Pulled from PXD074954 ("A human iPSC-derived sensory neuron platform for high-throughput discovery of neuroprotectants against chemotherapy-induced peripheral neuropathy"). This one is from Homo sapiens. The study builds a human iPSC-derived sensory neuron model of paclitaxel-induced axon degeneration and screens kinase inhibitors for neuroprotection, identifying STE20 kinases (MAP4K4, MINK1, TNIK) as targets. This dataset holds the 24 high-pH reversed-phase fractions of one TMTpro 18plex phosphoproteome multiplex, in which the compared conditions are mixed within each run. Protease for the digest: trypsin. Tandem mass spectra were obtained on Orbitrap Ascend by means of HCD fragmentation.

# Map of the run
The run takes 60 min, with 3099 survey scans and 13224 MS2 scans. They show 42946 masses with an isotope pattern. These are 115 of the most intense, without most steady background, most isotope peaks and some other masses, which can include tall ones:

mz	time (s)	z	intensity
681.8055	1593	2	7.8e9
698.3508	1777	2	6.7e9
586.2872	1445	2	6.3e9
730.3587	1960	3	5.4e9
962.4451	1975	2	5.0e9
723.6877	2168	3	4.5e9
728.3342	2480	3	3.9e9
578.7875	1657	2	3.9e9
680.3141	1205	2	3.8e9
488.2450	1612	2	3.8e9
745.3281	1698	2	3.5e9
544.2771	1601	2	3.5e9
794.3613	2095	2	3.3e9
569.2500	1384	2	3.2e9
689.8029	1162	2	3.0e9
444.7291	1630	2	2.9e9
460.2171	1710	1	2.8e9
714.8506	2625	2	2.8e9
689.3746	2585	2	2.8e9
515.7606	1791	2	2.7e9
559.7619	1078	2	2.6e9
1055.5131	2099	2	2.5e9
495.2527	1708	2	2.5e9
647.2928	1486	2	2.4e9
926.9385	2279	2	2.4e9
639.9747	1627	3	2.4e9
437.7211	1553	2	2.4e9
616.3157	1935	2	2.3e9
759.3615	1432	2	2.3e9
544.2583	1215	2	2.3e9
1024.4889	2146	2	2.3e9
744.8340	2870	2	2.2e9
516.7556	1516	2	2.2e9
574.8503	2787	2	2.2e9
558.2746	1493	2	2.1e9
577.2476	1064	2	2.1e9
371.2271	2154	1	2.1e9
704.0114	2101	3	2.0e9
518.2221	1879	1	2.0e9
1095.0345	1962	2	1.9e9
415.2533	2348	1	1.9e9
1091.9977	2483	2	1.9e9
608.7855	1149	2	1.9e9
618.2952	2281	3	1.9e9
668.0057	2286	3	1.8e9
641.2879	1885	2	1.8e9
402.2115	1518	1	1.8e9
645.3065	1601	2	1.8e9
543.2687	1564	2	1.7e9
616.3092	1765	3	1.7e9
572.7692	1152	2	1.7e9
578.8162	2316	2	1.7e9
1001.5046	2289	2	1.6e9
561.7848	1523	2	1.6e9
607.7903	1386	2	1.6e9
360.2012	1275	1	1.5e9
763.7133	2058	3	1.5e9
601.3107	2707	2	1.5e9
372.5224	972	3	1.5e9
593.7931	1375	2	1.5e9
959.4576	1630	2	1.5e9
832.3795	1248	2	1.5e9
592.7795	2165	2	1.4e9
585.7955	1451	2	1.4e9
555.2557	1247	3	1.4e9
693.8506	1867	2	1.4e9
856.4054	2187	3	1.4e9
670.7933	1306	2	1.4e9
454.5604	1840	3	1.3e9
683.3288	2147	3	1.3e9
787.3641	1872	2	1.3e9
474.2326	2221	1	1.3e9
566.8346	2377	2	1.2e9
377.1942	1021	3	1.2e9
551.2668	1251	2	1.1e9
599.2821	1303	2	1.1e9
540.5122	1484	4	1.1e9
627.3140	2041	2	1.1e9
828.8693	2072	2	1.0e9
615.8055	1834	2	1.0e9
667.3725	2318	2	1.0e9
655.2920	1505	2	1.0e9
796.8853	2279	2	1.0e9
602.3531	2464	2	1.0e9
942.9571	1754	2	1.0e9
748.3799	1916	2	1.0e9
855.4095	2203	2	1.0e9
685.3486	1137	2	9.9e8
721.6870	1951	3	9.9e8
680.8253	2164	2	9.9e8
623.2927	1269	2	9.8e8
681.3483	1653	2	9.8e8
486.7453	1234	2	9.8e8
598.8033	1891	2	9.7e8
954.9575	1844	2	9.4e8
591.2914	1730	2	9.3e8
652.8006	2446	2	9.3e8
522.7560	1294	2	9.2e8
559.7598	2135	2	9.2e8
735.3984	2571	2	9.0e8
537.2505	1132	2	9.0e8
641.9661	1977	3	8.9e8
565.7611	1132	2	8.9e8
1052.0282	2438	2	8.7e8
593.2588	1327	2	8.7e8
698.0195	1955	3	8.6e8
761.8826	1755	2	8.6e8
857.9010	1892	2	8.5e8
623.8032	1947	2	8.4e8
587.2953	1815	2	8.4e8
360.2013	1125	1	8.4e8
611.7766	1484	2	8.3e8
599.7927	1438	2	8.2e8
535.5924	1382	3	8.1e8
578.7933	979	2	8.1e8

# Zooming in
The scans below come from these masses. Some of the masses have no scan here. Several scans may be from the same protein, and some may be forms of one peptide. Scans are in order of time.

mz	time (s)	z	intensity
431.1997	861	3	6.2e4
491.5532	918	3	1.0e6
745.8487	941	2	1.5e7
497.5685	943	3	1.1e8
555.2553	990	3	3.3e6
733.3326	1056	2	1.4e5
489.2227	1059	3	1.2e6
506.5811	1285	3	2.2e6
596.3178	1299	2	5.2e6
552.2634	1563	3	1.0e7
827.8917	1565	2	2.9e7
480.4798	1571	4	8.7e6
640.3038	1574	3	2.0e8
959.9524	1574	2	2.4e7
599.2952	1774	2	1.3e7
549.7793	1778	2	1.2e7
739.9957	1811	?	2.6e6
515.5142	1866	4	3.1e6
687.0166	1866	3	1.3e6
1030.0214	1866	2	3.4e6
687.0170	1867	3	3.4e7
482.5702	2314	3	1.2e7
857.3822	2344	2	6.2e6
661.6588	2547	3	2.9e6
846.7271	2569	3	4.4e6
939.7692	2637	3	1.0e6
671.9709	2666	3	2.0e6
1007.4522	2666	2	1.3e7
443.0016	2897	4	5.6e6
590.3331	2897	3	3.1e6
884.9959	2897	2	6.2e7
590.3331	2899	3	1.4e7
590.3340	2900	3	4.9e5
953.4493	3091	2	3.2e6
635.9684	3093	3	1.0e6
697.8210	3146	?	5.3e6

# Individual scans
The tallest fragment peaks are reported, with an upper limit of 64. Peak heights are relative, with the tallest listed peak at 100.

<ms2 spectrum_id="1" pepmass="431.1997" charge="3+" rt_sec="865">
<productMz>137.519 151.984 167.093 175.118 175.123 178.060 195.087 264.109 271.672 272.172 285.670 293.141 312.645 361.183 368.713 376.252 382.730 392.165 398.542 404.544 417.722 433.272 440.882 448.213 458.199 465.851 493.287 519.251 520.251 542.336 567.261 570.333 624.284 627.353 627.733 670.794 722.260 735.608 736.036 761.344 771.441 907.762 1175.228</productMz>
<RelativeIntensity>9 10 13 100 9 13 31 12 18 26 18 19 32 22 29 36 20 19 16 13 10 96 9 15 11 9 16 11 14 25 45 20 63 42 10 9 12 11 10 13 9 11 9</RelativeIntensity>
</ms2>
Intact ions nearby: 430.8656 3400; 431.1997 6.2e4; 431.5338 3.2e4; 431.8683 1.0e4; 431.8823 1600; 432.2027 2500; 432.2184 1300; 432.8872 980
Interpreted peaks: 175.118 (y(1)), 433.272 (b(2)), 624.284 (y(6)-H3PO4), 567.261 (y(5)-H3PO4), 627.353 (b(4)), 376.252 (b(1)), 312.645 (y(6)-H3PO4++), 195.087 (internal GH), 542.336 (a(3)), 361.183 (y(3)), 570.333 (b(3)), 285.670 (b(3)++), 398.542 (precursor-H3PO4+++), 167.093 (internal GH-CO), 761.344 (y(7)-H3PO4), 722.260 (y(6))
Possible identities:
#1 [TMTpro]-AGHGHS[Phospho]ADR (favoured)

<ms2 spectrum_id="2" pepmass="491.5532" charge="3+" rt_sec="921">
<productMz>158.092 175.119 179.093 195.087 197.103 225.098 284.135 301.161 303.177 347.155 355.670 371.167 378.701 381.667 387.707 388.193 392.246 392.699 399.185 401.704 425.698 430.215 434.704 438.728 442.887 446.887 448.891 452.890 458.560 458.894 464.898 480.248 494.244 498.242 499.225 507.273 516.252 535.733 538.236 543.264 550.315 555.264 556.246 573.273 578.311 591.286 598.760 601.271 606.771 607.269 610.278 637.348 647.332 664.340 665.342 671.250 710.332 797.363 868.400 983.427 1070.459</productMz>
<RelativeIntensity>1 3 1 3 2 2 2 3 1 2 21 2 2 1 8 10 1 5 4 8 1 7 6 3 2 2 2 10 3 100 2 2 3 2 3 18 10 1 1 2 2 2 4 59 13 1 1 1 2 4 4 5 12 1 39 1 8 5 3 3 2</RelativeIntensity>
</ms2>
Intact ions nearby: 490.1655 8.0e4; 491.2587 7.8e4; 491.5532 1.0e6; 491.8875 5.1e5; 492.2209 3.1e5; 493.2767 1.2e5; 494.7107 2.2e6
Interpreted peaks: 458.894 (precursor-H3PO4+++), 573.273 (y(6)-H3PO4), 665.342 (b(4)), 355.670 (y(7)-H3PO4++), 507.273 (b(2)), 578.311 (b(3)), 647.332 (b(4)-H2O), 388.193 (y(4)-H3PO4), 516.252 (y(5)-H3PO4), 710.332 (y(7)-H3PO4), 401.704 (b(5)++), 430.215 (b(6)++), 434.704 (y(9)-H3PO4++), 637.348 (a(4)), 797.363 (y(8)-H3PO4), 392.699 (b(5)-H2O++), 399.185 (y(8)-H3PO4++), 494.244 (b(7)++), 983.427 (y(10)-H3PO4), 301.161 (y(3)-H3PO4), 868.400 (y(9)-H3PO4), 195.087 (internal HG), 175.119 (y(1)), 197.103 (internal SH-CO), 225.098 (internal SH), 550.315 (a(3)), 671.250 (y(6)), 392.246 (b(1)), 158.092 (y(1)-NH3)
Possible identities:
#1 [TMTpro]-SDASHGQSGS[Phospho]R (favoured)
#2 [TMTpro]-SDASHGQS[Phospho]GSR (outside chance)

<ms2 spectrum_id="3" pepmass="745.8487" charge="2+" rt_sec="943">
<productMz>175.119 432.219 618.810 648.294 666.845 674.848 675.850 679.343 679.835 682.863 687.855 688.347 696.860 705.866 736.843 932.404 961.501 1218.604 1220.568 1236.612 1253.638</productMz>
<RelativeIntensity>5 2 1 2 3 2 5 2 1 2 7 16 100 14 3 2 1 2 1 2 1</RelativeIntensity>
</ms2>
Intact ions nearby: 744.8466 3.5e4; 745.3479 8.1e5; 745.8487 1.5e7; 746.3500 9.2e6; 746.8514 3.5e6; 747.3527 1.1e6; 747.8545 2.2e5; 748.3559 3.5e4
Interpreted peaks: 696.860 (precursor-H3PO4++), 175.119 (y(1)), 736.843 (precursor-H2O++), 1218.604 (b(8)-H3PO4), 648.294 (y(5)), 432.219 (y(3)), 932.404 (y(8)-H3PO4), 961.501 (b(6)-H3PO4)
Possible identities:
#1 [TMTpro]-RTNS[Phospho]SEQER (uncertain)
#2 [TMTpro]-RT[Phospho]NSSEQER (outside chance)

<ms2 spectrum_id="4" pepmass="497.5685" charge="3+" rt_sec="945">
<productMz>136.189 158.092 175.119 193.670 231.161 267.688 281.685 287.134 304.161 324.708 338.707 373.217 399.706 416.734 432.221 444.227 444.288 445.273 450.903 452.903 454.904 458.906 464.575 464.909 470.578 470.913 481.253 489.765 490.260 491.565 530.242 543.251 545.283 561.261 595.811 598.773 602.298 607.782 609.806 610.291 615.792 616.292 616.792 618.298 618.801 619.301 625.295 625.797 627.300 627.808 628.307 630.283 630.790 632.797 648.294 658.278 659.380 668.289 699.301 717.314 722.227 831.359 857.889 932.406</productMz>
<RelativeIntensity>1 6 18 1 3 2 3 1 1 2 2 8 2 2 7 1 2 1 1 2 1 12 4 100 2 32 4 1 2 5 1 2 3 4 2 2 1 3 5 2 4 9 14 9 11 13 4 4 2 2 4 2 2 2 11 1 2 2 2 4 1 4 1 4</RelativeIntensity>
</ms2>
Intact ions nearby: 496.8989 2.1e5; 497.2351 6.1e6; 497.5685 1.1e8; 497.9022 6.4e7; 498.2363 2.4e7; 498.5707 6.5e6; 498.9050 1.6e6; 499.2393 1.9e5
Interpreted peaks: 464.909 (precursor-H3PO4+++), 175.119 (y(1)), 648.294 (y(5)), 373.217 (b(4)-H3PO4++), 432.221 (y(3)), 158.092 (y(1)-NH3), 609.806 (b(8)-H3PO4++), 491.565 (precursor-H2O+++), 831.359 (y(7)-H3PO4), 561.261 (y(4)), 717.314 (y(6)-H3PO4), 932.406 (y(8)-H3PO4), 481.253 (b(6)-H3PO4++), 231.161 (b(1)++), 281.685 (b(2)++), 545.283 (b(7)-H3PO4++), 543.251 (y(4)-H2O), 416.734 (b(5)-H3PO4++), 338.707 (b(3)++), 659.380 (b(3)-NH3), 630.283 (y(5)-H2O), 304.161 (y(2)), 530.242 (b(6)++), 287.134 (y(2)-NH3)
Possible identities:
#1 [TMTpro]-RTNS[Phospho]SEQER (secure)

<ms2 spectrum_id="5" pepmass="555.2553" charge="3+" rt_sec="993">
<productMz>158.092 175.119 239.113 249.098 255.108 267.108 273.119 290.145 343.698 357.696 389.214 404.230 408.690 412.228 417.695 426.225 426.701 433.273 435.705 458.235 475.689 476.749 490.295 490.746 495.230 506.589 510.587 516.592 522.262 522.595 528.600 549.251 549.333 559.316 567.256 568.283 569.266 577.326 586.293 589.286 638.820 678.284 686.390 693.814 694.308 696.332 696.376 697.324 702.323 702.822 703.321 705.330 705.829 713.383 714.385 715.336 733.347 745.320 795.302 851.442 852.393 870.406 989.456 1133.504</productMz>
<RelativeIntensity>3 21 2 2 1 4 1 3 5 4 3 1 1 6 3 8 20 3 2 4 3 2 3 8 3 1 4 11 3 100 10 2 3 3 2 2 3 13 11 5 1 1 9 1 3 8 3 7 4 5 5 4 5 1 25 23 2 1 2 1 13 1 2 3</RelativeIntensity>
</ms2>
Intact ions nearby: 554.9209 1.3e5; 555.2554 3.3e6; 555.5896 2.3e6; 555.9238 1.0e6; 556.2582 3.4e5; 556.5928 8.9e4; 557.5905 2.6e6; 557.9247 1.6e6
Interpreted peaks: 522.595 (precursor-H3PO4+++), 714.385 (b(4)), 715.336 (y(6)-H3PO4), 175.119 (y(1)), 426.701 (y(7)-H3PO4++), 852.393 (y(7)-H3PO4), 577.326 (b(3)), 586.293 (y(5)-H3PO4), 686.390 (a(4)), 696.332 (b(10)-H3PO4++), 426.225 (b(5)++), 490.746 (b(6)++), 589.286 (b(8)-H3PO4++), 458.235 (y(4)-H3PO4), 357.696 (b(4)++), 267.108 (internal HE), 696.376 (b(4)-H2O), 389.214 (y(3)), 1133.504 (y(10)-H3PO4), 475.689 (y(7)++), 490.295 (b(2)), 433.273 (b(1)), 495.230 (y(8)-H3PO4++), 290.145 (y(2)), 559.316 (b(3)-H2O), 158.092 (y(1)-NH3), 549.333 (a(3)), 549.251 (precursor-H2O+++), 795.302 (y(6)-H2O), 989.456 (y(8)-H3PO4), 567.256 (y(10)-H3PO4++), 249.098 (internal HE-H2O), 239.113 (internal HE-CO), 638.820 (b(9)-H3PO4++), 273.119 (y(2)-NH3), 745.320 (b(10)++), 851.442 (b(5))
Possible identities:
#1 [TMTpro]-QGSHHEQS[Phospho]VDR (secure)

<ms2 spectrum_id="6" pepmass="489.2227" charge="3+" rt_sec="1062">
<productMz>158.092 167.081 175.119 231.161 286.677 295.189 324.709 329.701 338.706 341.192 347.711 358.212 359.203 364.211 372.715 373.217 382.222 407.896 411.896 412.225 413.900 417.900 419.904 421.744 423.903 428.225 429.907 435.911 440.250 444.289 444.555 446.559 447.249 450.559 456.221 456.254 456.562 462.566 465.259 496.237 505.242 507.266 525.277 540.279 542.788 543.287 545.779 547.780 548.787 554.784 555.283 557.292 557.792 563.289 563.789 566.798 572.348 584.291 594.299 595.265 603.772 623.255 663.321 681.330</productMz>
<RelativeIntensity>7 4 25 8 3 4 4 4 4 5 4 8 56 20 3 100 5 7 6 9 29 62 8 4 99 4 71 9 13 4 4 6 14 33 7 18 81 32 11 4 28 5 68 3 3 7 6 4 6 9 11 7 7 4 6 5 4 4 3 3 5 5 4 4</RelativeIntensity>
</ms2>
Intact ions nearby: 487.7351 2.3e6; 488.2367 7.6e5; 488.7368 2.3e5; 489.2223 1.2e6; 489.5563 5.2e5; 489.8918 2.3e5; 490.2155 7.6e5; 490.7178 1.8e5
Interpreted peaks: 373.217 (b(4)-H3PO4++), 456.562 (precursor-H3PO4+++), 525.277 (y(5)-H3PO4), 359.203 (y(3)), 505.242 (b(6)-H3PO4++), 175.119 (y(1)), 231.161 (b(1)++), 158.092 (y(1)-NH3), 341.192 (y(3)-H2O), 623.255 (y(5)), 295.189 (b(2)++), 338.706 (b(3)++), 329.701 (b(3)-H2O++), 421.744 (b(5)-H3PO4++), 428.225 (y(4)-H3PO4), 572.348 (b(2)-NH3), 286.677 (b(2)-NH3++)
Possible identities:
#1 [TMTpro]-RQSS[Phospho]PS[Phospho]PSR (probable)
#2 [TMTpro]-RQS[Phospho]SPS[Phospho]PSR (outside chance)

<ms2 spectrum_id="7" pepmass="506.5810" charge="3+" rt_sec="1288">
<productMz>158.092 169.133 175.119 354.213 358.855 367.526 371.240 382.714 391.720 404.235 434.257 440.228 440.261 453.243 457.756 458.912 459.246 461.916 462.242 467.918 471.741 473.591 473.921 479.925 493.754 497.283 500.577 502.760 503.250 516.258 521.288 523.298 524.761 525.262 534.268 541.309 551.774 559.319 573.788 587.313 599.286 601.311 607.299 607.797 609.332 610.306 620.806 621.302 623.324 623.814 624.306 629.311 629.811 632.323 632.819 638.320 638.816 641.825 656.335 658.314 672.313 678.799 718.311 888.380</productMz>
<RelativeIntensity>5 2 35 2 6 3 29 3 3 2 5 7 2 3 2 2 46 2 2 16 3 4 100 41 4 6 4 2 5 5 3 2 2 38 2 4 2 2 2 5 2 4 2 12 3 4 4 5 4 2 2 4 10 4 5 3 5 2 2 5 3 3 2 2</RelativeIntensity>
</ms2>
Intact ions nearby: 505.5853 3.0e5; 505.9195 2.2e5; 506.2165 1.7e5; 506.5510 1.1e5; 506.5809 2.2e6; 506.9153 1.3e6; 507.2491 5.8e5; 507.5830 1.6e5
Interpreted peaks: 473.921 (precursor-H3PO4+++), 525.262 (b(7)-H3PO4++), 175.119 (y(1)), 371.240 (y(3)), 440.228 (b(5)++), 434.257 (b(1)), 158.092 (y(1)-NH3), 500.577 (precursor-H2O+++), 541.309 (y(5)-H3PO4), 623.324 (b(9)-H3PO4++), 493.754 (y(9)-H3PO4++), 382.714 (b(4)++), 672.313 (b(9)++), 521.288 (b(2)), 440.261 (y(4)-H3PO4), 354.213 (y(3)-NH3), 573.788 (b(8)-H3PO4++), 656.335 (y(6)-H3PO4)
Possible identities:
#1 [TMTpro]-ESSRDTS[Phospho]PVR (probable)

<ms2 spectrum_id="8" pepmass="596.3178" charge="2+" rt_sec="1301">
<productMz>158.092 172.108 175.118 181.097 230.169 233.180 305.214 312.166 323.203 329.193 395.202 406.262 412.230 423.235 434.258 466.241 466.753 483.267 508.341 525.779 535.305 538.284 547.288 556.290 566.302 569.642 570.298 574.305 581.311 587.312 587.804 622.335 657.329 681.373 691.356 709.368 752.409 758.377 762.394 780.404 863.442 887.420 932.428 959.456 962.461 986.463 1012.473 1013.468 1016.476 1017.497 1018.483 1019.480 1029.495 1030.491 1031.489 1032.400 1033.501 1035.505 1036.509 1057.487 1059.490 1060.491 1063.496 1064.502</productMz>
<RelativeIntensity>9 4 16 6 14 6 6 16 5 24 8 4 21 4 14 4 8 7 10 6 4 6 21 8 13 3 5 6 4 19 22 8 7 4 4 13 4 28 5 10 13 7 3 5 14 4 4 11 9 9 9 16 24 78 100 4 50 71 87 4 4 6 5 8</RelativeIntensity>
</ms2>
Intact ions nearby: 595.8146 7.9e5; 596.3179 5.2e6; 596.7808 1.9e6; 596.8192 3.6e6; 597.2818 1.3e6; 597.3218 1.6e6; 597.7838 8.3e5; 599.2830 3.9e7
Interpreted peaks: 758.377 (y(8)), 329.193 (y(3)), 587.804 (precursor-NH3++), 412.230 (y(4)), 587.312 (precursor-H2O++), 175.118 (y(1)), 312.166 (y(3)-NH3), 434.258 (b(1)), 863.442 (b(6)), 709.368 (b(4)), 780.404 (b(5)), 158.092 (y(1)-NH3), 622.335 (b(3)), 395.202 (y(4)-NH3), 657.329 (y(7)), 483.267 (y(5)), 305.214 (intact tag), 570.298 (y(6)), 762.394 (b(5)-H2O), 466.241 (y(5)-NH3), 681.373 (a(4)), 406.262 (a(1)), 535.305 (b(2)), 691.356 (b(4)-H2O), 752.409 (a(5))
Possible identities:
#1 [TMTpro]-ETSSAT[Dehydrated]PGR (probable)

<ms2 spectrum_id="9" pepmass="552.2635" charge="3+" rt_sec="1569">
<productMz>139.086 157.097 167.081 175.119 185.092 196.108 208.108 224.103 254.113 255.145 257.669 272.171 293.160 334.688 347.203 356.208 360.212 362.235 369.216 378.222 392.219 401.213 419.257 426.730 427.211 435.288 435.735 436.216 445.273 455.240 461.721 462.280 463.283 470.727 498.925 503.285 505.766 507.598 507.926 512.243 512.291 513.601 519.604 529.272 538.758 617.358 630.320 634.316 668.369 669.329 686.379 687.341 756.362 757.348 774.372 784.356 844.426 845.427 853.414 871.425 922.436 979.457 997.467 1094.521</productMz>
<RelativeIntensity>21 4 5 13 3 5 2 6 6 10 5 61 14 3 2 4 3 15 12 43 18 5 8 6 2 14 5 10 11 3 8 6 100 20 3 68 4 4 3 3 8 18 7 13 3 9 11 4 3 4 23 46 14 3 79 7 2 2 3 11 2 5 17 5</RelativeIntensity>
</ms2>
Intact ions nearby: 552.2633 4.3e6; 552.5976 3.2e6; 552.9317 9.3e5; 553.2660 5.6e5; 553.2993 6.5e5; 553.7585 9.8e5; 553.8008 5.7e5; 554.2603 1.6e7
Interpreted peaks: 463.283 (b(2)), 774.372 (y(7)), 272.171 (y(2)), 687.341 (y(6)), 686.379 (b(5)-H3PO4), 470.727 (y(9)-H3PO4++), 997.467 (y(10)-H3PO4), 362.235 (b(1)), 756.362 (y(7)-H2O), 435.288 (a(2)), 529.272 (y(4)), 175.119 (y(1)), 630.320 (y(5)), 445.273 (b(2)-H2O), 871.425 (y(8)), 255.145 (y(2)-NH3), 436.216 (y(8)++), 617.358 (b(4)), 519.604 (precursor-H3PO4+++), 784.356 (b(5)), 401.213 (y(3)), 1094.521 (y(11)-H3PO4), 167.081 (internal PS-H2O), 157.097 (internal PS-CO), 669.329 (y(6)-H2O), 185.092 (internal PS), 757.348 (y(7)-NH3), 512.243 (y(4)-NH3), 853.414 (y(8)-H2O), 427.211 (y(8)-H2O++)
Possible identities:
#1 [TMTpro]-GTPGS[Phospho]PSGTQEPR (secure)

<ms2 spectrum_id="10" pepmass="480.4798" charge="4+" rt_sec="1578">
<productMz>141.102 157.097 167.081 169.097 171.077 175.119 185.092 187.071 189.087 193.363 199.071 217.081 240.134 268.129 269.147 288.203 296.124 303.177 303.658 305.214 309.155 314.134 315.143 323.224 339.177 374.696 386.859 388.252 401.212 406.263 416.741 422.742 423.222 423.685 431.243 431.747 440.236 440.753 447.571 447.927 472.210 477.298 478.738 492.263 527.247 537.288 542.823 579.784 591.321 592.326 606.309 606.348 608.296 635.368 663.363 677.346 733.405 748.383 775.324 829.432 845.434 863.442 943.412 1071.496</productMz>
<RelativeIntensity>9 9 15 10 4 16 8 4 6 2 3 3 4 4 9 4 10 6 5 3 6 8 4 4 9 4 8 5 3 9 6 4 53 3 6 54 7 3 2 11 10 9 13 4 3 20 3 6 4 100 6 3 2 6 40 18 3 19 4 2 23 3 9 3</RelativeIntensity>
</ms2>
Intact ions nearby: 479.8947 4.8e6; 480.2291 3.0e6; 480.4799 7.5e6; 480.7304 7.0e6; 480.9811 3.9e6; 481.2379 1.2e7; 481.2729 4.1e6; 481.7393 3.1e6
Interpreted peaks: 592.326 (b(3)), 423.222 (y(8)-H3PO4++), 663.363 (b(4)), 845.434 (y(8)-H3PO4), 537.288 (y(4)), 748.383 (y(7)-H3PO4), 677.346 (y(6)-H3PO4), 175.119 (y(1)), 167.081 (internal PS-H2O), 296.124 (internal PSE-H2O), 472.210 (y(8)++), 169.097 (internal AP), 943.412 (y(8)), 406.263 (b(1)), 477.298 (b(2)), 141.102 (internal AP-CO), 339.177 (y(6)-H3PO4++), 157.097 (internal PS-CO), 269.147 (y(4)++), 185.092 (internal PS), 314.134 (internal PSE), 440.236 (y(3)), 303.177 (y(2)), 606.309 (y(5)-H3PO4), 189.087 (internal SE-CO), 635.368 (a(4)), 579.784 (y(11)-H3PO4++), 303.658 (y(5)-H3PO4++), 315.143 (y(8)+++), 187.071 (internal AD), 374.696 (y(7)-H3PO4++), 240.134 (internal PAA), 775.324 (y(6)), 199.071 (internal SE-H2O), 305.214 (intact tag), 217.081 (internal SE), 423.685 (y(7)++), 829.432 (b(6)-H2O)
Possible identities:
#1 [TMTpro]-TADAPSEPAAS[Phospho]PHQR (secure)

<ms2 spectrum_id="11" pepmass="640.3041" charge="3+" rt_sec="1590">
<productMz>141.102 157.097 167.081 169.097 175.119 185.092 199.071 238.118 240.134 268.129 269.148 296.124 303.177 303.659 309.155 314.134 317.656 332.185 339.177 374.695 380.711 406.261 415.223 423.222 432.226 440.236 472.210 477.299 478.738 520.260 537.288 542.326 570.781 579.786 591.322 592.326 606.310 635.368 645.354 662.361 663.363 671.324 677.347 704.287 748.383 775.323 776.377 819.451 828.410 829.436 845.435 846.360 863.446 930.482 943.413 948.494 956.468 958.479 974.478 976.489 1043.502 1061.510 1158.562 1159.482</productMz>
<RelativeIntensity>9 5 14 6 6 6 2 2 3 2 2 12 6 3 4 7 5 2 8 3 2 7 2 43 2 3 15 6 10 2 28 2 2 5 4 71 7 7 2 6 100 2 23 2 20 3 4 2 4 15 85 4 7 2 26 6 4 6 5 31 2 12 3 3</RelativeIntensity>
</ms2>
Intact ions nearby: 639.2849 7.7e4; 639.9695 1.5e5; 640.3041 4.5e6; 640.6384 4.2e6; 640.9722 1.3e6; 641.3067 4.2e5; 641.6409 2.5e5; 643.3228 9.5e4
The same neutral mass as scan 10, at another charge and at about the same time. Shared peaks include that scan's y(1), y(2), y(3), y(4), y(4)++, y(6), y(8) and y(8)++.
Interpreted peaks: 663.363 (b(4)), 845.435 (y(8)-H3PO4), 592.326 (b(3)), 423.222 (y(8)-H3PO4++), 976.489 (b(7)), 537.288 (y(4)), 943.413 (y(8)), 677.347 (y(6)-H3PO4), 748.383 (y(7)-H3PO4), 472.210 (y(8)++), 829.436 (b(6)-H2O), 167.081 (internal PS-H2O), 1061.510 (y(10)-H3PO4), 296.124 (internal PSE-H2O), 141.102 (internal AP-CO), 339.177 (y(6)-H3PO4++), 606.310 (y(5)-H3PO4), 635.368 (a(4)), 314.134 (internal PSE), 406.261 (b(1)), 303.177 (y(2)), 948.494 (a(7)), 958.479 (b(7)-H2O), 169.097 (internal AP), 477.299 (b(2)), 185.092 (internal PS), 175.119 (y(1)), 974.478 (y(9)-H3PO4), 157.097 (internal PS-CO), 579.786 (y(11)-H3PO4++), 846.360 (y(7)), 440.236 (y(3)), 303.659 (y(5)-H3PO4++), 1158.562 (y(11)-H3PO4), 775.323 (y(6)), 240.134 (internal PAA), 1159.482 (y(10)), 374.695 (y(7)-H3PO4++), 520.260 (y(4)-NH3), 269.148 (y(4)++), 645.354 (b(4)-H2O), 704.287 (y(5))
Possible identities:
#1 [TMTpro]-TADAPSEPAAS[Phospho]PHQR (secure)

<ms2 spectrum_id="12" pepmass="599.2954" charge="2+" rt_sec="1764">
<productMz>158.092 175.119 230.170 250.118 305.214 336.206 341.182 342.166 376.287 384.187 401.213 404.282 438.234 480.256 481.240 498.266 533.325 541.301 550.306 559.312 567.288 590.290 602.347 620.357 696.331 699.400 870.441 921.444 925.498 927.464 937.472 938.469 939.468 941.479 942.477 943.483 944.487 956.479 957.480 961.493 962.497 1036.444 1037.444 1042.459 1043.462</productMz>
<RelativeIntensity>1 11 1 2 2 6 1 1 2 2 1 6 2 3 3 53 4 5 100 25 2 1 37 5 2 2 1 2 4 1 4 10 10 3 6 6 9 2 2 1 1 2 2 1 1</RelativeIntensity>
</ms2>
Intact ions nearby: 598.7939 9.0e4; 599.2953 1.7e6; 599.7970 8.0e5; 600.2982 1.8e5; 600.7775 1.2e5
Interpreted peaks: 550.306 (precursor-H3PO4++), 498.266 (y(4)), 602.347 (b(3)-H3PO4), 175.119 (y(1)), 404.282 (b(1)), 925.498 (b(6)-H3PO4), 533.325 (b(2)), 481.240 (y(4)-NH3), 480.256 (y(4)-H2O), 567.288 (y(5)-H3PO4), 376.287 (a(1)), 384.187 (y(3)-NH3), 696.331 (y(6)-H3PO4), 305.214 (intact tag), 699.400 (b(4)-H3PO4), 590.290 (precursor-H2O++), 158.092 (y(1)-NH3), 401.213 (y(3))
Possible identities:
#1 [TMTpro]-VES[Phospho]PPER (secure)

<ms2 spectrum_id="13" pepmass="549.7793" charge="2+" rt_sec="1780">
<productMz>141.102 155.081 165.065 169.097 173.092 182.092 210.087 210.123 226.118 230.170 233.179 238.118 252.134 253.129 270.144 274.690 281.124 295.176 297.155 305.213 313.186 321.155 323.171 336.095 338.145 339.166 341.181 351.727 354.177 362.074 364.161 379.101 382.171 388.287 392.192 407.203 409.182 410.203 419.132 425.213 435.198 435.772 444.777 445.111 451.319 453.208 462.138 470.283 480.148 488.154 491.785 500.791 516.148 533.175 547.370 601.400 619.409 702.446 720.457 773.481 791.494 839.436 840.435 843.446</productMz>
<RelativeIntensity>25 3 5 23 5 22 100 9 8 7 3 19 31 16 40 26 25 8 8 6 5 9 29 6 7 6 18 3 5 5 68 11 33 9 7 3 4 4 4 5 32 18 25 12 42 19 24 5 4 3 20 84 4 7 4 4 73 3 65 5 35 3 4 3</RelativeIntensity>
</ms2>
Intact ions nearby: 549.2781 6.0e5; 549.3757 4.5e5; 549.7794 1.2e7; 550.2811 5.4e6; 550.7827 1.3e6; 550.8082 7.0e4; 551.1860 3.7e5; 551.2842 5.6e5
Interpreted peaks: 500.791 (precursor-H3PO4++), 619.409 (y(3)), 451.319 (y(1)), 382.171 (b(4)-H3PO4), 462.138 (b(4)-H2O), 453.208 (b(5)-H3PO4), 533.175 (b(5)-H2O), 336.095 (internal S[Phospho]AP), 305.213 (intact tag), 601.400 (y(3)-H2O), 480.148 (b(4))
Possible identities:
#1 [Acetyl]-AAQS[Phospho]APK[TMTpro] (outside chance)

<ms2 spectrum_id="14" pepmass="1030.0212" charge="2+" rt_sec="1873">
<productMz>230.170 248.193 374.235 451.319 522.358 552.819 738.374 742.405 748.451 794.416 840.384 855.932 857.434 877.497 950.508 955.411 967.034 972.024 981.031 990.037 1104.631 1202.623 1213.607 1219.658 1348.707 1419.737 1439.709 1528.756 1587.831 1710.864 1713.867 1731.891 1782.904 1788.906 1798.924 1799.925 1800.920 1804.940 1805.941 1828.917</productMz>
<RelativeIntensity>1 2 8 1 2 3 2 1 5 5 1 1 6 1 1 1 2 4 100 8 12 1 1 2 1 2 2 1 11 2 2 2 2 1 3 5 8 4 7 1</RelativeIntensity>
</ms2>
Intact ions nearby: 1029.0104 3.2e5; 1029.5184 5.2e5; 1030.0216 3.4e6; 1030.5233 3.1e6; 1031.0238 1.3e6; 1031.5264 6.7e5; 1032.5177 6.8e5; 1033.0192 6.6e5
Interpreted peaks: 981.031 (precursor-H3PO4++), 1104.631 (y(7)), 1587.831 (y(12)), 857.434 (b(6)-H3PO4), 794.416 (y(12)++), 748.451 (y(4)), 552.819 (y(7)++), 522.358 (y(2)), 1419.737 (y(10)), 1219.658 (y(8)), 1439.709 (b(11)-H3PO4), 1213.607 (b(9)-H3PO4), 451.319 (y(1)), 955.411 (b(6)), 1348.707 (y(9)), 840.384 (b(5)), 877.497 (y(5)), 1202.623 (y(8)-NH3), 742.405 (b(5)-H3PO4)
Possible identities:
#1 [TMTpro]-S[Phospho]PAAEDAREPEAK[TMTpro] (secure)

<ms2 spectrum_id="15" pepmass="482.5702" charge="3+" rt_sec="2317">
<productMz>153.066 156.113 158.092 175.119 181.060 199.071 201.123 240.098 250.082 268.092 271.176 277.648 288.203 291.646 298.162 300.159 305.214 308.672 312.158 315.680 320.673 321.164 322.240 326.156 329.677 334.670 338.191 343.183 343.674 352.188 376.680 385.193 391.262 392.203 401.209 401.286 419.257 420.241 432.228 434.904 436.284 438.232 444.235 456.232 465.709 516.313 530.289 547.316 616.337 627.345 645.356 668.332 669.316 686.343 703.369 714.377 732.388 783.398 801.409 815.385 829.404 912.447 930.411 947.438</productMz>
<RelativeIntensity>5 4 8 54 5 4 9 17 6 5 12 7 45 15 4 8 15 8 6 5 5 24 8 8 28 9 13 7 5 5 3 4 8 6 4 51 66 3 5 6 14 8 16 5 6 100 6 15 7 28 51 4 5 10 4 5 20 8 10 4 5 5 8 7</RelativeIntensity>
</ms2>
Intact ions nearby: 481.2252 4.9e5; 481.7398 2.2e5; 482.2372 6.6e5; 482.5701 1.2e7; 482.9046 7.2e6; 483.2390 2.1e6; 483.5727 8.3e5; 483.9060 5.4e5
Interpreted peaks: 516.313 (y(4)), 419.257 (b(1)), 175.119 (y(1)), 645.356 (y(5)), 401.286 (y(3)), 288.203 (y(2)), 627.345 (y(5)-H2O), 732.388 (y(6)), 547.316 (b(2)), 305.214 (intact tag), 271.176 (y(2)-NH3), 801.409 (y(7)-H3PO4), 391.262 (a(1)), 158.092 (y(1)-NH3), 616.337 (b(3)-H3PO4), 947.438 (b(6)-H3PO4), 530.289 (b(2)-NH3), 714.377 (y(6)-H2O), 401.209 (y(7)-H3PO4++), 703.369 (b(4)-H3PO4)
Possible identities:
#1 [TMTpro]-NQS[Phospho]SEDILR (secure)

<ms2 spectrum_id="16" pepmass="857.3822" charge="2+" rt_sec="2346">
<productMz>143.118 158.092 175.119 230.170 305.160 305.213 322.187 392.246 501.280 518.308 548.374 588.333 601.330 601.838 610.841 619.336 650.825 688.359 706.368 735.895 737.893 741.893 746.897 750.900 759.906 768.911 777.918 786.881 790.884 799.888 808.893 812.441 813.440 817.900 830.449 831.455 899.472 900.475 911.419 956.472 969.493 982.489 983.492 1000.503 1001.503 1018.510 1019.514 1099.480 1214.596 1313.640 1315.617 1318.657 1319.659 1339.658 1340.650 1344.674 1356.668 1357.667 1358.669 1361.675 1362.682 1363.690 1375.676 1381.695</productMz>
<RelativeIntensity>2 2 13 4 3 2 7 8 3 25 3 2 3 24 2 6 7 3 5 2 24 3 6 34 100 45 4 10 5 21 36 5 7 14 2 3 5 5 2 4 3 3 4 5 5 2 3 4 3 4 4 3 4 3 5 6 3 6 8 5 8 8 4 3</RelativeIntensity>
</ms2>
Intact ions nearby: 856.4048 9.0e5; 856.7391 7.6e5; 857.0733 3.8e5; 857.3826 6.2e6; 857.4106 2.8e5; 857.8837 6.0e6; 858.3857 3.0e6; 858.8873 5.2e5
Interpreted peaks: 518.308 (y(4)), 175.119 (y(1)), 392.246 (b(1)), 322.187 (y(2)), 619.336 (b(4)-H3PO4), 900.475 (y(8)-H3PO4 13C), 706.368 (b(5)-H3PO4), 812.441 (y(7)-H3PO4), 899.472 (y(8)-H3PO4), 305.160 (y(2)-NH3), 501.280 (y(4)-NH3), 158.092 (y(1)-NH3), 305.213 (intact tag)
Possible identities:
#1 [TMTpro]-SGTS[Phospho]SPQS[Phospho]PVFR (uncertain)
#2 [TMTpro]-SGT[Phospho]SSPQS[Phospho]PVFR (outside chance)
#3 [TMTpro]-SGTSS[Phospho]PQS[Phospho]PVFR (outside chance)

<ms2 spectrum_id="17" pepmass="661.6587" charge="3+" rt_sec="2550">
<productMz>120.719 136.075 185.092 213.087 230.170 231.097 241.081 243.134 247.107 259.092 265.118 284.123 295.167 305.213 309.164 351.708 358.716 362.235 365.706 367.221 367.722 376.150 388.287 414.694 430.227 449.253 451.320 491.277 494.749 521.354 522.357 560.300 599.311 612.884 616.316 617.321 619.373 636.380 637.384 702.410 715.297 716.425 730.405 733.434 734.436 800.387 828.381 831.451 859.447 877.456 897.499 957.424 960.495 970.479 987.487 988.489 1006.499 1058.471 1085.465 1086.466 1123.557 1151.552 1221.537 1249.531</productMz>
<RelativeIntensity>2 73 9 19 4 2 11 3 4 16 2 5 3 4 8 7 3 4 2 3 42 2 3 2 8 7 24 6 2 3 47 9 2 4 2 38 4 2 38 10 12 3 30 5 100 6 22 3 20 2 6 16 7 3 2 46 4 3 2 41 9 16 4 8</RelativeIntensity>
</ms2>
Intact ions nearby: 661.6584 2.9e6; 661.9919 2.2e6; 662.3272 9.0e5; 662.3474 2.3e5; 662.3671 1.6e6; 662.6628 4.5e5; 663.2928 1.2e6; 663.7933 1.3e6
Interpreted peaks: 734.436 (y(4)), 136.075 (Imm-Y), 522.357 (y(2)), 988.489 (b(7)-H3PO4), 367.722 (y(4)++), 1086.466 (b(7)), 637.384 (y(3)), 617.321 (b(4)-H3PO4), 730.405 (b(5)-H3PO4), 451.320 (y(1)), 828.381 (b(5)), 859.447 (b(6)-H3PO4), 213.087 (internal PD), 1151.552 (b(8)-H3PO4), 957.424 (b(6)), 259.092 (internal EE), 715.297 (b(4)), 241.081 (internal EE-H2O), 560.300 (b(3)-H3PO4), 185.092 (internal PD-CO), 1249.531 (b(8)), 449.253 (y(5)++), 800.387 (a(5)), 897.499 (y(5)), 491.277 (b(2)), 284.123 (internal PDA), 305.213 (intact tag), 619.373 (y(3)-H2O), 362.235 (b(1)), 1221.537 (a(8)), 243.134 (internal LE), 1058.471 (a(7)), 716.425 (y(4)-H2O), 358.716 (y(4)-H2O++), 231.097 (internal EE-CO), 376.150 (internal YPD)
Possible identities:
#1 [TMTpro]-GES[Phospho]GLEEYPDAK[TMTpro] (secure)

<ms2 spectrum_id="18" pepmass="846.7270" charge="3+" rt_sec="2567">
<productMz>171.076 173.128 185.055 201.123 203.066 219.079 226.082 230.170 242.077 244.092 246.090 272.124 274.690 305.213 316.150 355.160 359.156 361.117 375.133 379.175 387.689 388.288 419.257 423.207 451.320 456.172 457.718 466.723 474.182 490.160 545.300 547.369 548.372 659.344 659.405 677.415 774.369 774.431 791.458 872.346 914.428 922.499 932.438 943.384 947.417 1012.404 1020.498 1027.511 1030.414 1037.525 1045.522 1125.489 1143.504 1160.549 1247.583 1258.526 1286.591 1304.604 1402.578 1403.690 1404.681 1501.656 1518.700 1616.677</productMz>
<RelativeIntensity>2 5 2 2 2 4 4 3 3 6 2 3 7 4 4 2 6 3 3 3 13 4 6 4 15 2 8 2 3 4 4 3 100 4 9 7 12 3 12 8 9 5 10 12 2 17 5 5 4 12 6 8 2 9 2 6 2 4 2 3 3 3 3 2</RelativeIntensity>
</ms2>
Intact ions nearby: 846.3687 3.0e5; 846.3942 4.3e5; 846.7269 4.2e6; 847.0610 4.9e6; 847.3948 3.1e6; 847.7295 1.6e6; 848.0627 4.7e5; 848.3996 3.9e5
Interpreted peaks: 548.372 (y(2)), 1012.404 (b(7)-H2O), 451.320 (y(1)), 791.458 (y(4)), 943.384 (b(6)), 1037.525 (y(6)), 774.369 (b(5)-H3PO4), 932.438 (b(7)-H3PO4), 1160.549 (b(9)-H3PO4), 659.405 (y(3)-H2O), 872.346 (b(5)), 1125.489 (b(8)-H2O), 677.415 (y(3)), 274.690 (y(2)++), 1258.526 (b(9)), 1045.522 (b(8)-H3PO4), 359.156 (internal DSGV), 244.092 (internal NE), 419.257 (b(1)), 1020.498 (y(6)-NH3), 922.499 (y(5)), 173.128 (internal SL-CO), 490.160 (internal DMNE), 316.150 (internal SLD), 305.213 (intact tag), 226.082 (internal NE-H2O), 1030.414 (b(7)), 545.300 (b(3)-H3PO4), 1304.604 (b(11)-H3PO4), 659.344 (b(4)-H3PO4), 774.431 (y(4)-NH3), 272.124 (internal GVD), 1501.656 (b(12)), 1518.700 (b(13)-H3PO4), 361.117 (internal DMN), 375.133 (internal MNE), 1143.504 (b(8)), 246.090 (internal MN), 185.055 (internal DS-H2O), 1247.583 (b(10)-H3PO4), 1616.677 (b(13)), 201.123 (internal SL), 1402.578 (b(11)), 203.066 (internal DS)
Possible identities:
#1 [TMTpro]-NGS[Phospho]NDASLDSGVDMNEPK[TMTpro] (secure)

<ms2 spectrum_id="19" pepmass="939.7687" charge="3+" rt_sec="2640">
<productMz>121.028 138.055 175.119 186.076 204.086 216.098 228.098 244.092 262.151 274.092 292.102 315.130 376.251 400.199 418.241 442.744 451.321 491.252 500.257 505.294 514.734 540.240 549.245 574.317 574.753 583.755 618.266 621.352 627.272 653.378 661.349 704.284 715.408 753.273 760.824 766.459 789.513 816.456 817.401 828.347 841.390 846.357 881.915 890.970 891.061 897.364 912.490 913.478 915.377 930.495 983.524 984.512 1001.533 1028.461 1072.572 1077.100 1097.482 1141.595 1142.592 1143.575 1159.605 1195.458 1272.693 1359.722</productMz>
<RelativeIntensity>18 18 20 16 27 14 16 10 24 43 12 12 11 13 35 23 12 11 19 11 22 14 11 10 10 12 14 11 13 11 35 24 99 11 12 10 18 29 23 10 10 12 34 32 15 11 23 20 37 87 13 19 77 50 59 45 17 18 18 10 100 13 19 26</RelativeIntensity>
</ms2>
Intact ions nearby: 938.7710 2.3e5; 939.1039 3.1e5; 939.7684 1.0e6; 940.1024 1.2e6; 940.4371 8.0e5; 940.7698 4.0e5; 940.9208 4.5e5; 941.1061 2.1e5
Interpreted peaks: 1159.605 (y(12)), 715.408 (y(7)), 930.495 (y(9)), 1001.533 (y(10)), 1072.572 (y(11)), 1028.461 (b(7)-H3PO4), 915.377 (b(6)-H3PO4), 418.241 (y(4)), 661.349 (b(4)-H3PO4), 816.456 (y(8)), 1359.722 (y(14)), 262.151 (y(2)), 912.490 (y(9)-H2O), 913.478 (y(9)-NH3), 175.119 (y(1)), 984.512 (y(10)-NH3), 1272.693 (y(13)), 1142.592 (y(12)-H2O 13C), 1141.595 (y(12)-H2O), 216.098 (internal NT), 983.524 (y(10)-H2O), 1195.458 (b(8)-H2O), 846.357 (b(5)), 505.294 (b(2)), 376.251 (b(1)), 828.347 (b(5)-H2O), 574.317 (b(3)-H3PO4)
Possible identities:
#1 [TMTpro]-AES[Phospho]SSS[Phospho]ISSSASLSAANTPTVGVSR (favoured)
#2 [TMTpro]-AESS[Phospho]SS[Phospho]ISSSASLSAANTPTVGVSR (outside chance)
#3 [TMTpro]-AES[Phospho]SS[Phospho]SISSSASLSAANTPTVGVSR (outside chance)

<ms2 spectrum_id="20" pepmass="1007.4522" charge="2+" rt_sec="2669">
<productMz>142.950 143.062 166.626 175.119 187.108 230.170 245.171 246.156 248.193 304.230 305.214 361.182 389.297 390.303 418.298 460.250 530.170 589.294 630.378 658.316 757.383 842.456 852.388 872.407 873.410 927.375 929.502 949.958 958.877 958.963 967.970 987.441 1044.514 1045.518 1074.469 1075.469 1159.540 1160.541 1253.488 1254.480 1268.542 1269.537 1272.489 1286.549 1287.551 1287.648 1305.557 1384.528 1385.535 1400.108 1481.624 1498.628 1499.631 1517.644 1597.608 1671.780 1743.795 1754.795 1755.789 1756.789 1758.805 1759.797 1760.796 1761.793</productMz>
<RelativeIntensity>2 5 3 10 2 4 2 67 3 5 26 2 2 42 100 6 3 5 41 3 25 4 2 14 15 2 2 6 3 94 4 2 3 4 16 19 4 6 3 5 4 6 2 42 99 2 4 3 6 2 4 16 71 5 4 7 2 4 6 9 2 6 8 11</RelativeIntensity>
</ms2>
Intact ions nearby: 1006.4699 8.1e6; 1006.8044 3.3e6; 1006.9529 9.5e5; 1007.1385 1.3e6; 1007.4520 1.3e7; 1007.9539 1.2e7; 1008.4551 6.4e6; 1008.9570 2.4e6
Interpreted peaks: 418.298 (b(1)), 246.156 (y(2)), 390.303 (a(1)), 1286.549 (y(12)-H3PO4), 630.378 (b(3)), 305.214 (intact tag), 757.383 (y(7)-H3PO4), 1075.469 (y(10)-H3PO4 13C), 1074.469 (y(10)-H3PO4), 1498.628 (y(14)-H3PO4), 873.410 (y(8)-H3PO4 13C), 872.407 (y(8)-H3PO4), 175.119 (y(1)), 460.250 (y(4)), 589.294 (y(5)), 842.456 (b(5)), 1159.540 (b(8)), 1045.518 (b(7) 13C), 530.170 (internal PDSDD), 1384.528 (y(12)), 658.316 (y(6)-H3PO4), 1044.514 (b(7)), 361.182 (y(3)), 987.441 (y(9)-H3PO4)
Possible identities:
#1 [TMTpro]-IPDPDSDDVS[Phospho]EVDAR (secure)

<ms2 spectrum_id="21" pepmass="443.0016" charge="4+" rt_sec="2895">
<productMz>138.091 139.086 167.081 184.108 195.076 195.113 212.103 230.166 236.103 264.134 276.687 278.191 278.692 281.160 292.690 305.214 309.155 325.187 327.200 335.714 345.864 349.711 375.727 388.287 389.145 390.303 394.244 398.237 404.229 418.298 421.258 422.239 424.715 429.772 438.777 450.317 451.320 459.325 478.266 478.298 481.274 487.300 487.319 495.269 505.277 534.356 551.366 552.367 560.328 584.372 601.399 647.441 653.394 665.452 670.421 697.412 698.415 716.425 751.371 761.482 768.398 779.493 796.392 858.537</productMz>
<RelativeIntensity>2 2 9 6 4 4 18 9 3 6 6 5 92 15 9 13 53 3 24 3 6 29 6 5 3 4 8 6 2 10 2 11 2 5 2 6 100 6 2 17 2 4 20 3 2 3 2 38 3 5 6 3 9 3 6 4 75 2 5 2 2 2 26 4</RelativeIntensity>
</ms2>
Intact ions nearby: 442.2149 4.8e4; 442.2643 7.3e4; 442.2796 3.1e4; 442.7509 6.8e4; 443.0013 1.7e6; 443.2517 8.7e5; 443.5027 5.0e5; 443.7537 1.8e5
Interpreted peaks: 451.320 (y(1)), 698.415 (b(4)-H3PO4), 309.155 (internal PNP), 552.367 (y(2)), 796.392 (b(4)), 487.319 (b(2)-H3PO4), 212.103 (internal PN), 478.298 (y(6)-H2O++), 305.214 (intact tag), 422.239 (internal PPNL), 418.298 (b(1)), 276.687 (y(2)++), 184.108 (internal PN-CO), 584.372 (b(3)-H3PO4), 429.772 (y(5)-H2O++), 390.303 (a(1)), 487.300 (y(6)++), 858.537 (y(5)-H2O), 195.113 (internal PP), 647.441 (y(3)-H2O), 665.452 (y(3)), 325.187 (internal PNL), 534.356 (y(2)-H2O), 761.482 (y(4)-H2O), 438.777 (y(5)++), 779.493 (y(4)), 768.398 (a(4))
Possible identities:
#1 [TMTpro]-LS[Phospho]PNPPNLTK[TMTpro] (secure)

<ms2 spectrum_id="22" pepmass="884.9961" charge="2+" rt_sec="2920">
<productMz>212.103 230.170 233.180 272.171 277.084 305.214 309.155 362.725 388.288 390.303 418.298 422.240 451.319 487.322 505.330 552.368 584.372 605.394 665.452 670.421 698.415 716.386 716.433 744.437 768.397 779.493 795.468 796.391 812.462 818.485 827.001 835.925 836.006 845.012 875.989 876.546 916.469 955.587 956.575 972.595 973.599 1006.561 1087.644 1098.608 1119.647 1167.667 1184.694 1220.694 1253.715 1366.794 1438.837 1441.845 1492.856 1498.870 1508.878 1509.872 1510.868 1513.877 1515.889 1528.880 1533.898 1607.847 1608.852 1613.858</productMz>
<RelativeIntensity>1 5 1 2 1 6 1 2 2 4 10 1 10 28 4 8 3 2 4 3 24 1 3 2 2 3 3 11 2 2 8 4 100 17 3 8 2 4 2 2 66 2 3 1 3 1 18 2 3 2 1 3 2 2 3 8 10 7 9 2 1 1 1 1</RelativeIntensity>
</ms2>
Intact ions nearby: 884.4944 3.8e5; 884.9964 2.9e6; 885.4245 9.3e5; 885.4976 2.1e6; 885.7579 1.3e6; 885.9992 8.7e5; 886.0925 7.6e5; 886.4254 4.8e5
Same neutral mass as scan 21, in a different charge state and at about the same time. The peaks in common include scan 21's b(1), b(4), y(1), y(2), y(3) and y(4).
Interpreted peaks: 836.006 (precursor-H3PO4++), 973.599 (y(6)), 487.322 (b(2)-H3PO4), 698.415 (b(4)-H3PO4), 1184.694 (y(8)), 796.391 (b(4)), 451.319 (y(1)), 418.298 (b(1)), 552.368 (y(2)), 876.546 (y(5)), 305.214 (intact tag), 665.452 (y(3)), 390.303 (a(1)), 955.587 (y(6)-H2O), 779.493 (y(4)), 1087.644 (y(7)), 1119.647 (b(8)-H3PO4), 1253.715 (y(9)-H3PO4), 584.372 (b(3)-H3PO4), 795.468 (b(5)-H3PO4), 875.989 (precursor-H2O++), 1220.694 (b(9)-H3PO4), 956.575 (y(6)-NH3), 768.397 (a(4)), 1006.561 (b(7)-H3PO4), 1167.667 (y(8)-NH3), 309.155 (internal PNP), 422.240 (internal PPNL), 212.103 (internal PN)
Possible identities:
#1 [TMTpro]-LS[Phospho]PNPPNLTK[TMTpro] (secure)

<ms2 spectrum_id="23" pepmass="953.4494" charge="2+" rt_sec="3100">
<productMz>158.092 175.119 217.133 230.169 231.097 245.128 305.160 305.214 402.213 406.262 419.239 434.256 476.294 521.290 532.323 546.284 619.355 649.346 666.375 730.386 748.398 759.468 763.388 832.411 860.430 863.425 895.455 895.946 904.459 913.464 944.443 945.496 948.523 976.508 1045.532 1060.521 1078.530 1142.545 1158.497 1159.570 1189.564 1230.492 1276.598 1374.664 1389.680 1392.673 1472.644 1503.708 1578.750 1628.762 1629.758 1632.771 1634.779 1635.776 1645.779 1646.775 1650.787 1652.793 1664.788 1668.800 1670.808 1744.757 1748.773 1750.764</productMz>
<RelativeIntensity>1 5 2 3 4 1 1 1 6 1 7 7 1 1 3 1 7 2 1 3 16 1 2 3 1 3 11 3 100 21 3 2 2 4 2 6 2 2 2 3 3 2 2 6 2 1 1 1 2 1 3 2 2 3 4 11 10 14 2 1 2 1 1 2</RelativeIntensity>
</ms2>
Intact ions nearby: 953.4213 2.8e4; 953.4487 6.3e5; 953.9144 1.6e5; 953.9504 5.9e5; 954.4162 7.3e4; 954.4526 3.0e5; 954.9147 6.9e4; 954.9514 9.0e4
Interpreted peaks: 904.459 (precursor-H3PO4++), 748.398 (y(6)), 619.355 (y(5)), 434.256 (b(1)), 419.239 (y(3)), 1374.664 (y(12)-H3PO4), 1060.521 (b(7)-H3PO4), 402.213 (y(3)-NH3), 175.119 (y(1)), 976.508 (y(8)), 832.411 (b(5)-H3PO4), 944.443 (precursor-H2O++), 730.386 (y(6)-H2O), 1159.570 (y(10)-H3PO4), 532.323 (y(4)), 1189.564 (b(8)-H3PO4), 863.425 (y(7)), 649.346 (b(3)), 1045.532 (y(9)-H3PO4), 763.388 (b(4)), 1389.680 (b(10)-H3PO4), 217.133 (internal PF-CO), 1276.598 (b(9)-H3PO4), 1158.497 (b(7)), 945.496 (b(6)-H3PO4), 521.290 (b(2)), 305.214 (intact tag), 245.128 (internal PF), 305.160 (y(2)-NH3), 406.262 (a(1)), 158.092 (y(1)-NH3), 1472.644 (y(12))
Possible identities:
#1 [TMTpro]-ESQNS[Phospho]LDESLPFR (secure)

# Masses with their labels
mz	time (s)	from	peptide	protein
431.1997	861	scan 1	[TMTpro]-AGHGHS[Phospho]ADR (uncertain)	FLG, a contaminant, if the peptide is right
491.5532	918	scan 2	[TMTpro]-SDASHGQSGS[Phospho]R (site uncertain)	FLG, a contaminant
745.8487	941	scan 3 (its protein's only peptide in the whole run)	[TMTpro]-RTNS[Phospho]SEQER (site uncertain)	WDR37 (rests on one peptide)
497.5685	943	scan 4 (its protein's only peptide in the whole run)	[TMTpro]-RTNS[Phospho]SEQER	WDR37 (rests on one peptide)
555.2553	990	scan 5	[TMTpro]-QGSHHEQS[Phospho]VDR	FLG, a contaminant
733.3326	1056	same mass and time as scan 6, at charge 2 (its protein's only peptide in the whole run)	[TMTpro]-RQSS[Phospho]PS[Phospho]PSR (site uncertain)	SHB (rests on one peptide)
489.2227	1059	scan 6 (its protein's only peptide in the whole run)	[TMTpro]-RQSS[Phospho]PS[Phospho]PSR (site uncertain)	SHB (rests on one peptide)
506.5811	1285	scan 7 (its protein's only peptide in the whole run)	[TMTpro]-ESSRDTS[Phospho]PVR	CLASP2 (rests on one peptide)
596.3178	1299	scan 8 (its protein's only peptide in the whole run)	[TMTpro]-ETSSAT[Dehydrated]PGR	AFF4 (rests on one peptide)
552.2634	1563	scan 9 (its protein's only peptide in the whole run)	[TMTpro]-GTPGS[Phospho]PSGTQEPR	SNAPC4 (rests on one peptide)
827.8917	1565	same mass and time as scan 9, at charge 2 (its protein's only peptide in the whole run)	[TMTpro]-GTPGS[Phospho]PSGTQEPR	SNAPC4 (rests on one peptide)
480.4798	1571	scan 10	[TMTpro]-TADAPSEPAAS[Phospho]PHQR	FAM171A1
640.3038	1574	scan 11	[TMTpro]-TADAPSEPAAS[Phospho]PHQR	FAM171A1
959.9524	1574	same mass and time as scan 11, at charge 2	[TMTpro]-TADAPSEPAAS[Phospho]PHQR	FAM171A1
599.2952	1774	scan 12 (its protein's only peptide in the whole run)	[TMTpro]-VES[Phospho]PPER	PPP1R37 (rests on one peptide)
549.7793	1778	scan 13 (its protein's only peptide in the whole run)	[Acetyl]-AAQS[Phospho]APK[TMTpro] (only a guess)	CHTOP, if the peptide is right (rests on one peptide)
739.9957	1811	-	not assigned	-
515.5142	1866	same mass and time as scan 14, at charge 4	[TMTpro]-S[Phospho]PAAEDAREPEAK[TMTpro]	SYMPK
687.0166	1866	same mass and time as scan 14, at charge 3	[TMTpro]-S[Phospho]PAAEDAREPEAK[TMTpro]	SYMPK
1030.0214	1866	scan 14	[TMTpro]-S[Phospho]PAAEDAREPEAK[TMTpro]	SYMPK
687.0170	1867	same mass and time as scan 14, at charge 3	[TMTpro]-S[Phospho]PAAEDAREPEAK[TMTpro]	SYMPK
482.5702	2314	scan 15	[TMTpro]-NQS[Phospho]SEDILR	TP53BP2
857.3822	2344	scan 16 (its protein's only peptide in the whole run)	[TMTpro]-SGTS[Phospho]SPQS[Phospho]PVFR (uncertain)	AFAP1, if the peptide is right (rests on one peptide)
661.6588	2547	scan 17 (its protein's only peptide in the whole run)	[TMTpro]-GES[Phospho]GLEEYPDAK[TMTpro]	KIAA0232 (rests on one peptide)
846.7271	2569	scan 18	[TMTpro]-NGS[Phospho]NDASLDSGVDMNEPK[TMTpro]	FAM171A1
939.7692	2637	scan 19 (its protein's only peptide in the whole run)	[TMTpro]-AES[Phospho]SSS[Phospho]ISSSASLSAANTPTVGVSR (site uncertain)	FCHO2 (rests on one peptide)
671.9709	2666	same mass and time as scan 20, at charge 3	[TMTpro]-IPDPDSDDVS[Phospho]EVDAR	SMARCA4
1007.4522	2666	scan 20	[TMTpro]-IPDPDSDDVS[Phospho]EVDAR	SMARCA4
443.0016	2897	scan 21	[TMTpro]-LS[Phospho]PNPPNLTK[TMTpro]	SMARCA4
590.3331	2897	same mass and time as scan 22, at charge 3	[TMTpro]-LS[Phospho]PNPPNLTK[TMTpro]	SMARCA4
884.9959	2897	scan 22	[TMTpro]-LS[Phospho]PNPPNLTK[TMTpro]	SMARCA4
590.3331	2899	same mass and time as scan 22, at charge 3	[TMTpro]-LS[Phospho]PNPPNLTK[TMTpro]	SMARCA4
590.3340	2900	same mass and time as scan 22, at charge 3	[TMTpro]-LS[Phospho]PNPPNLTK[TMTpro]	SMARCA4
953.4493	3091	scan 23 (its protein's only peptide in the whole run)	[TMTpro]-ESQNS[Phospho]LDESLPFR	RPAP2 (rests on one peptide)
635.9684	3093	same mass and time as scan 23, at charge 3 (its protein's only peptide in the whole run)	[TMTpro]-ESQNS[Phospho]LDESLPFR	RPAP2 (rests on one peptide)
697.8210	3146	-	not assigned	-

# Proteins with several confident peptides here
- Scans 2 and 5: 2 peptides of Filaggrin (FLG, P20930), a common contaminant. These scans cover residues 555-565 and 853-863 of its 4061 residues. Scan 1 may belong here too.
- Scans 10, 11 and 18: 2 peptides of Protein FAM171A1 (FAM171A1, Q5VUB5). These scans cover residues 733-750 and 839-853 of its 890 residues.
- Scans 20, 21 and 22: 2 peptides of SWI/SNF-related matrix-associated actin-dependent regulator of chromatin subfamily A member 4 (SMARCA4, P51532). These scans cover residues 690-704 and 1451-1460 of its 1647 residues.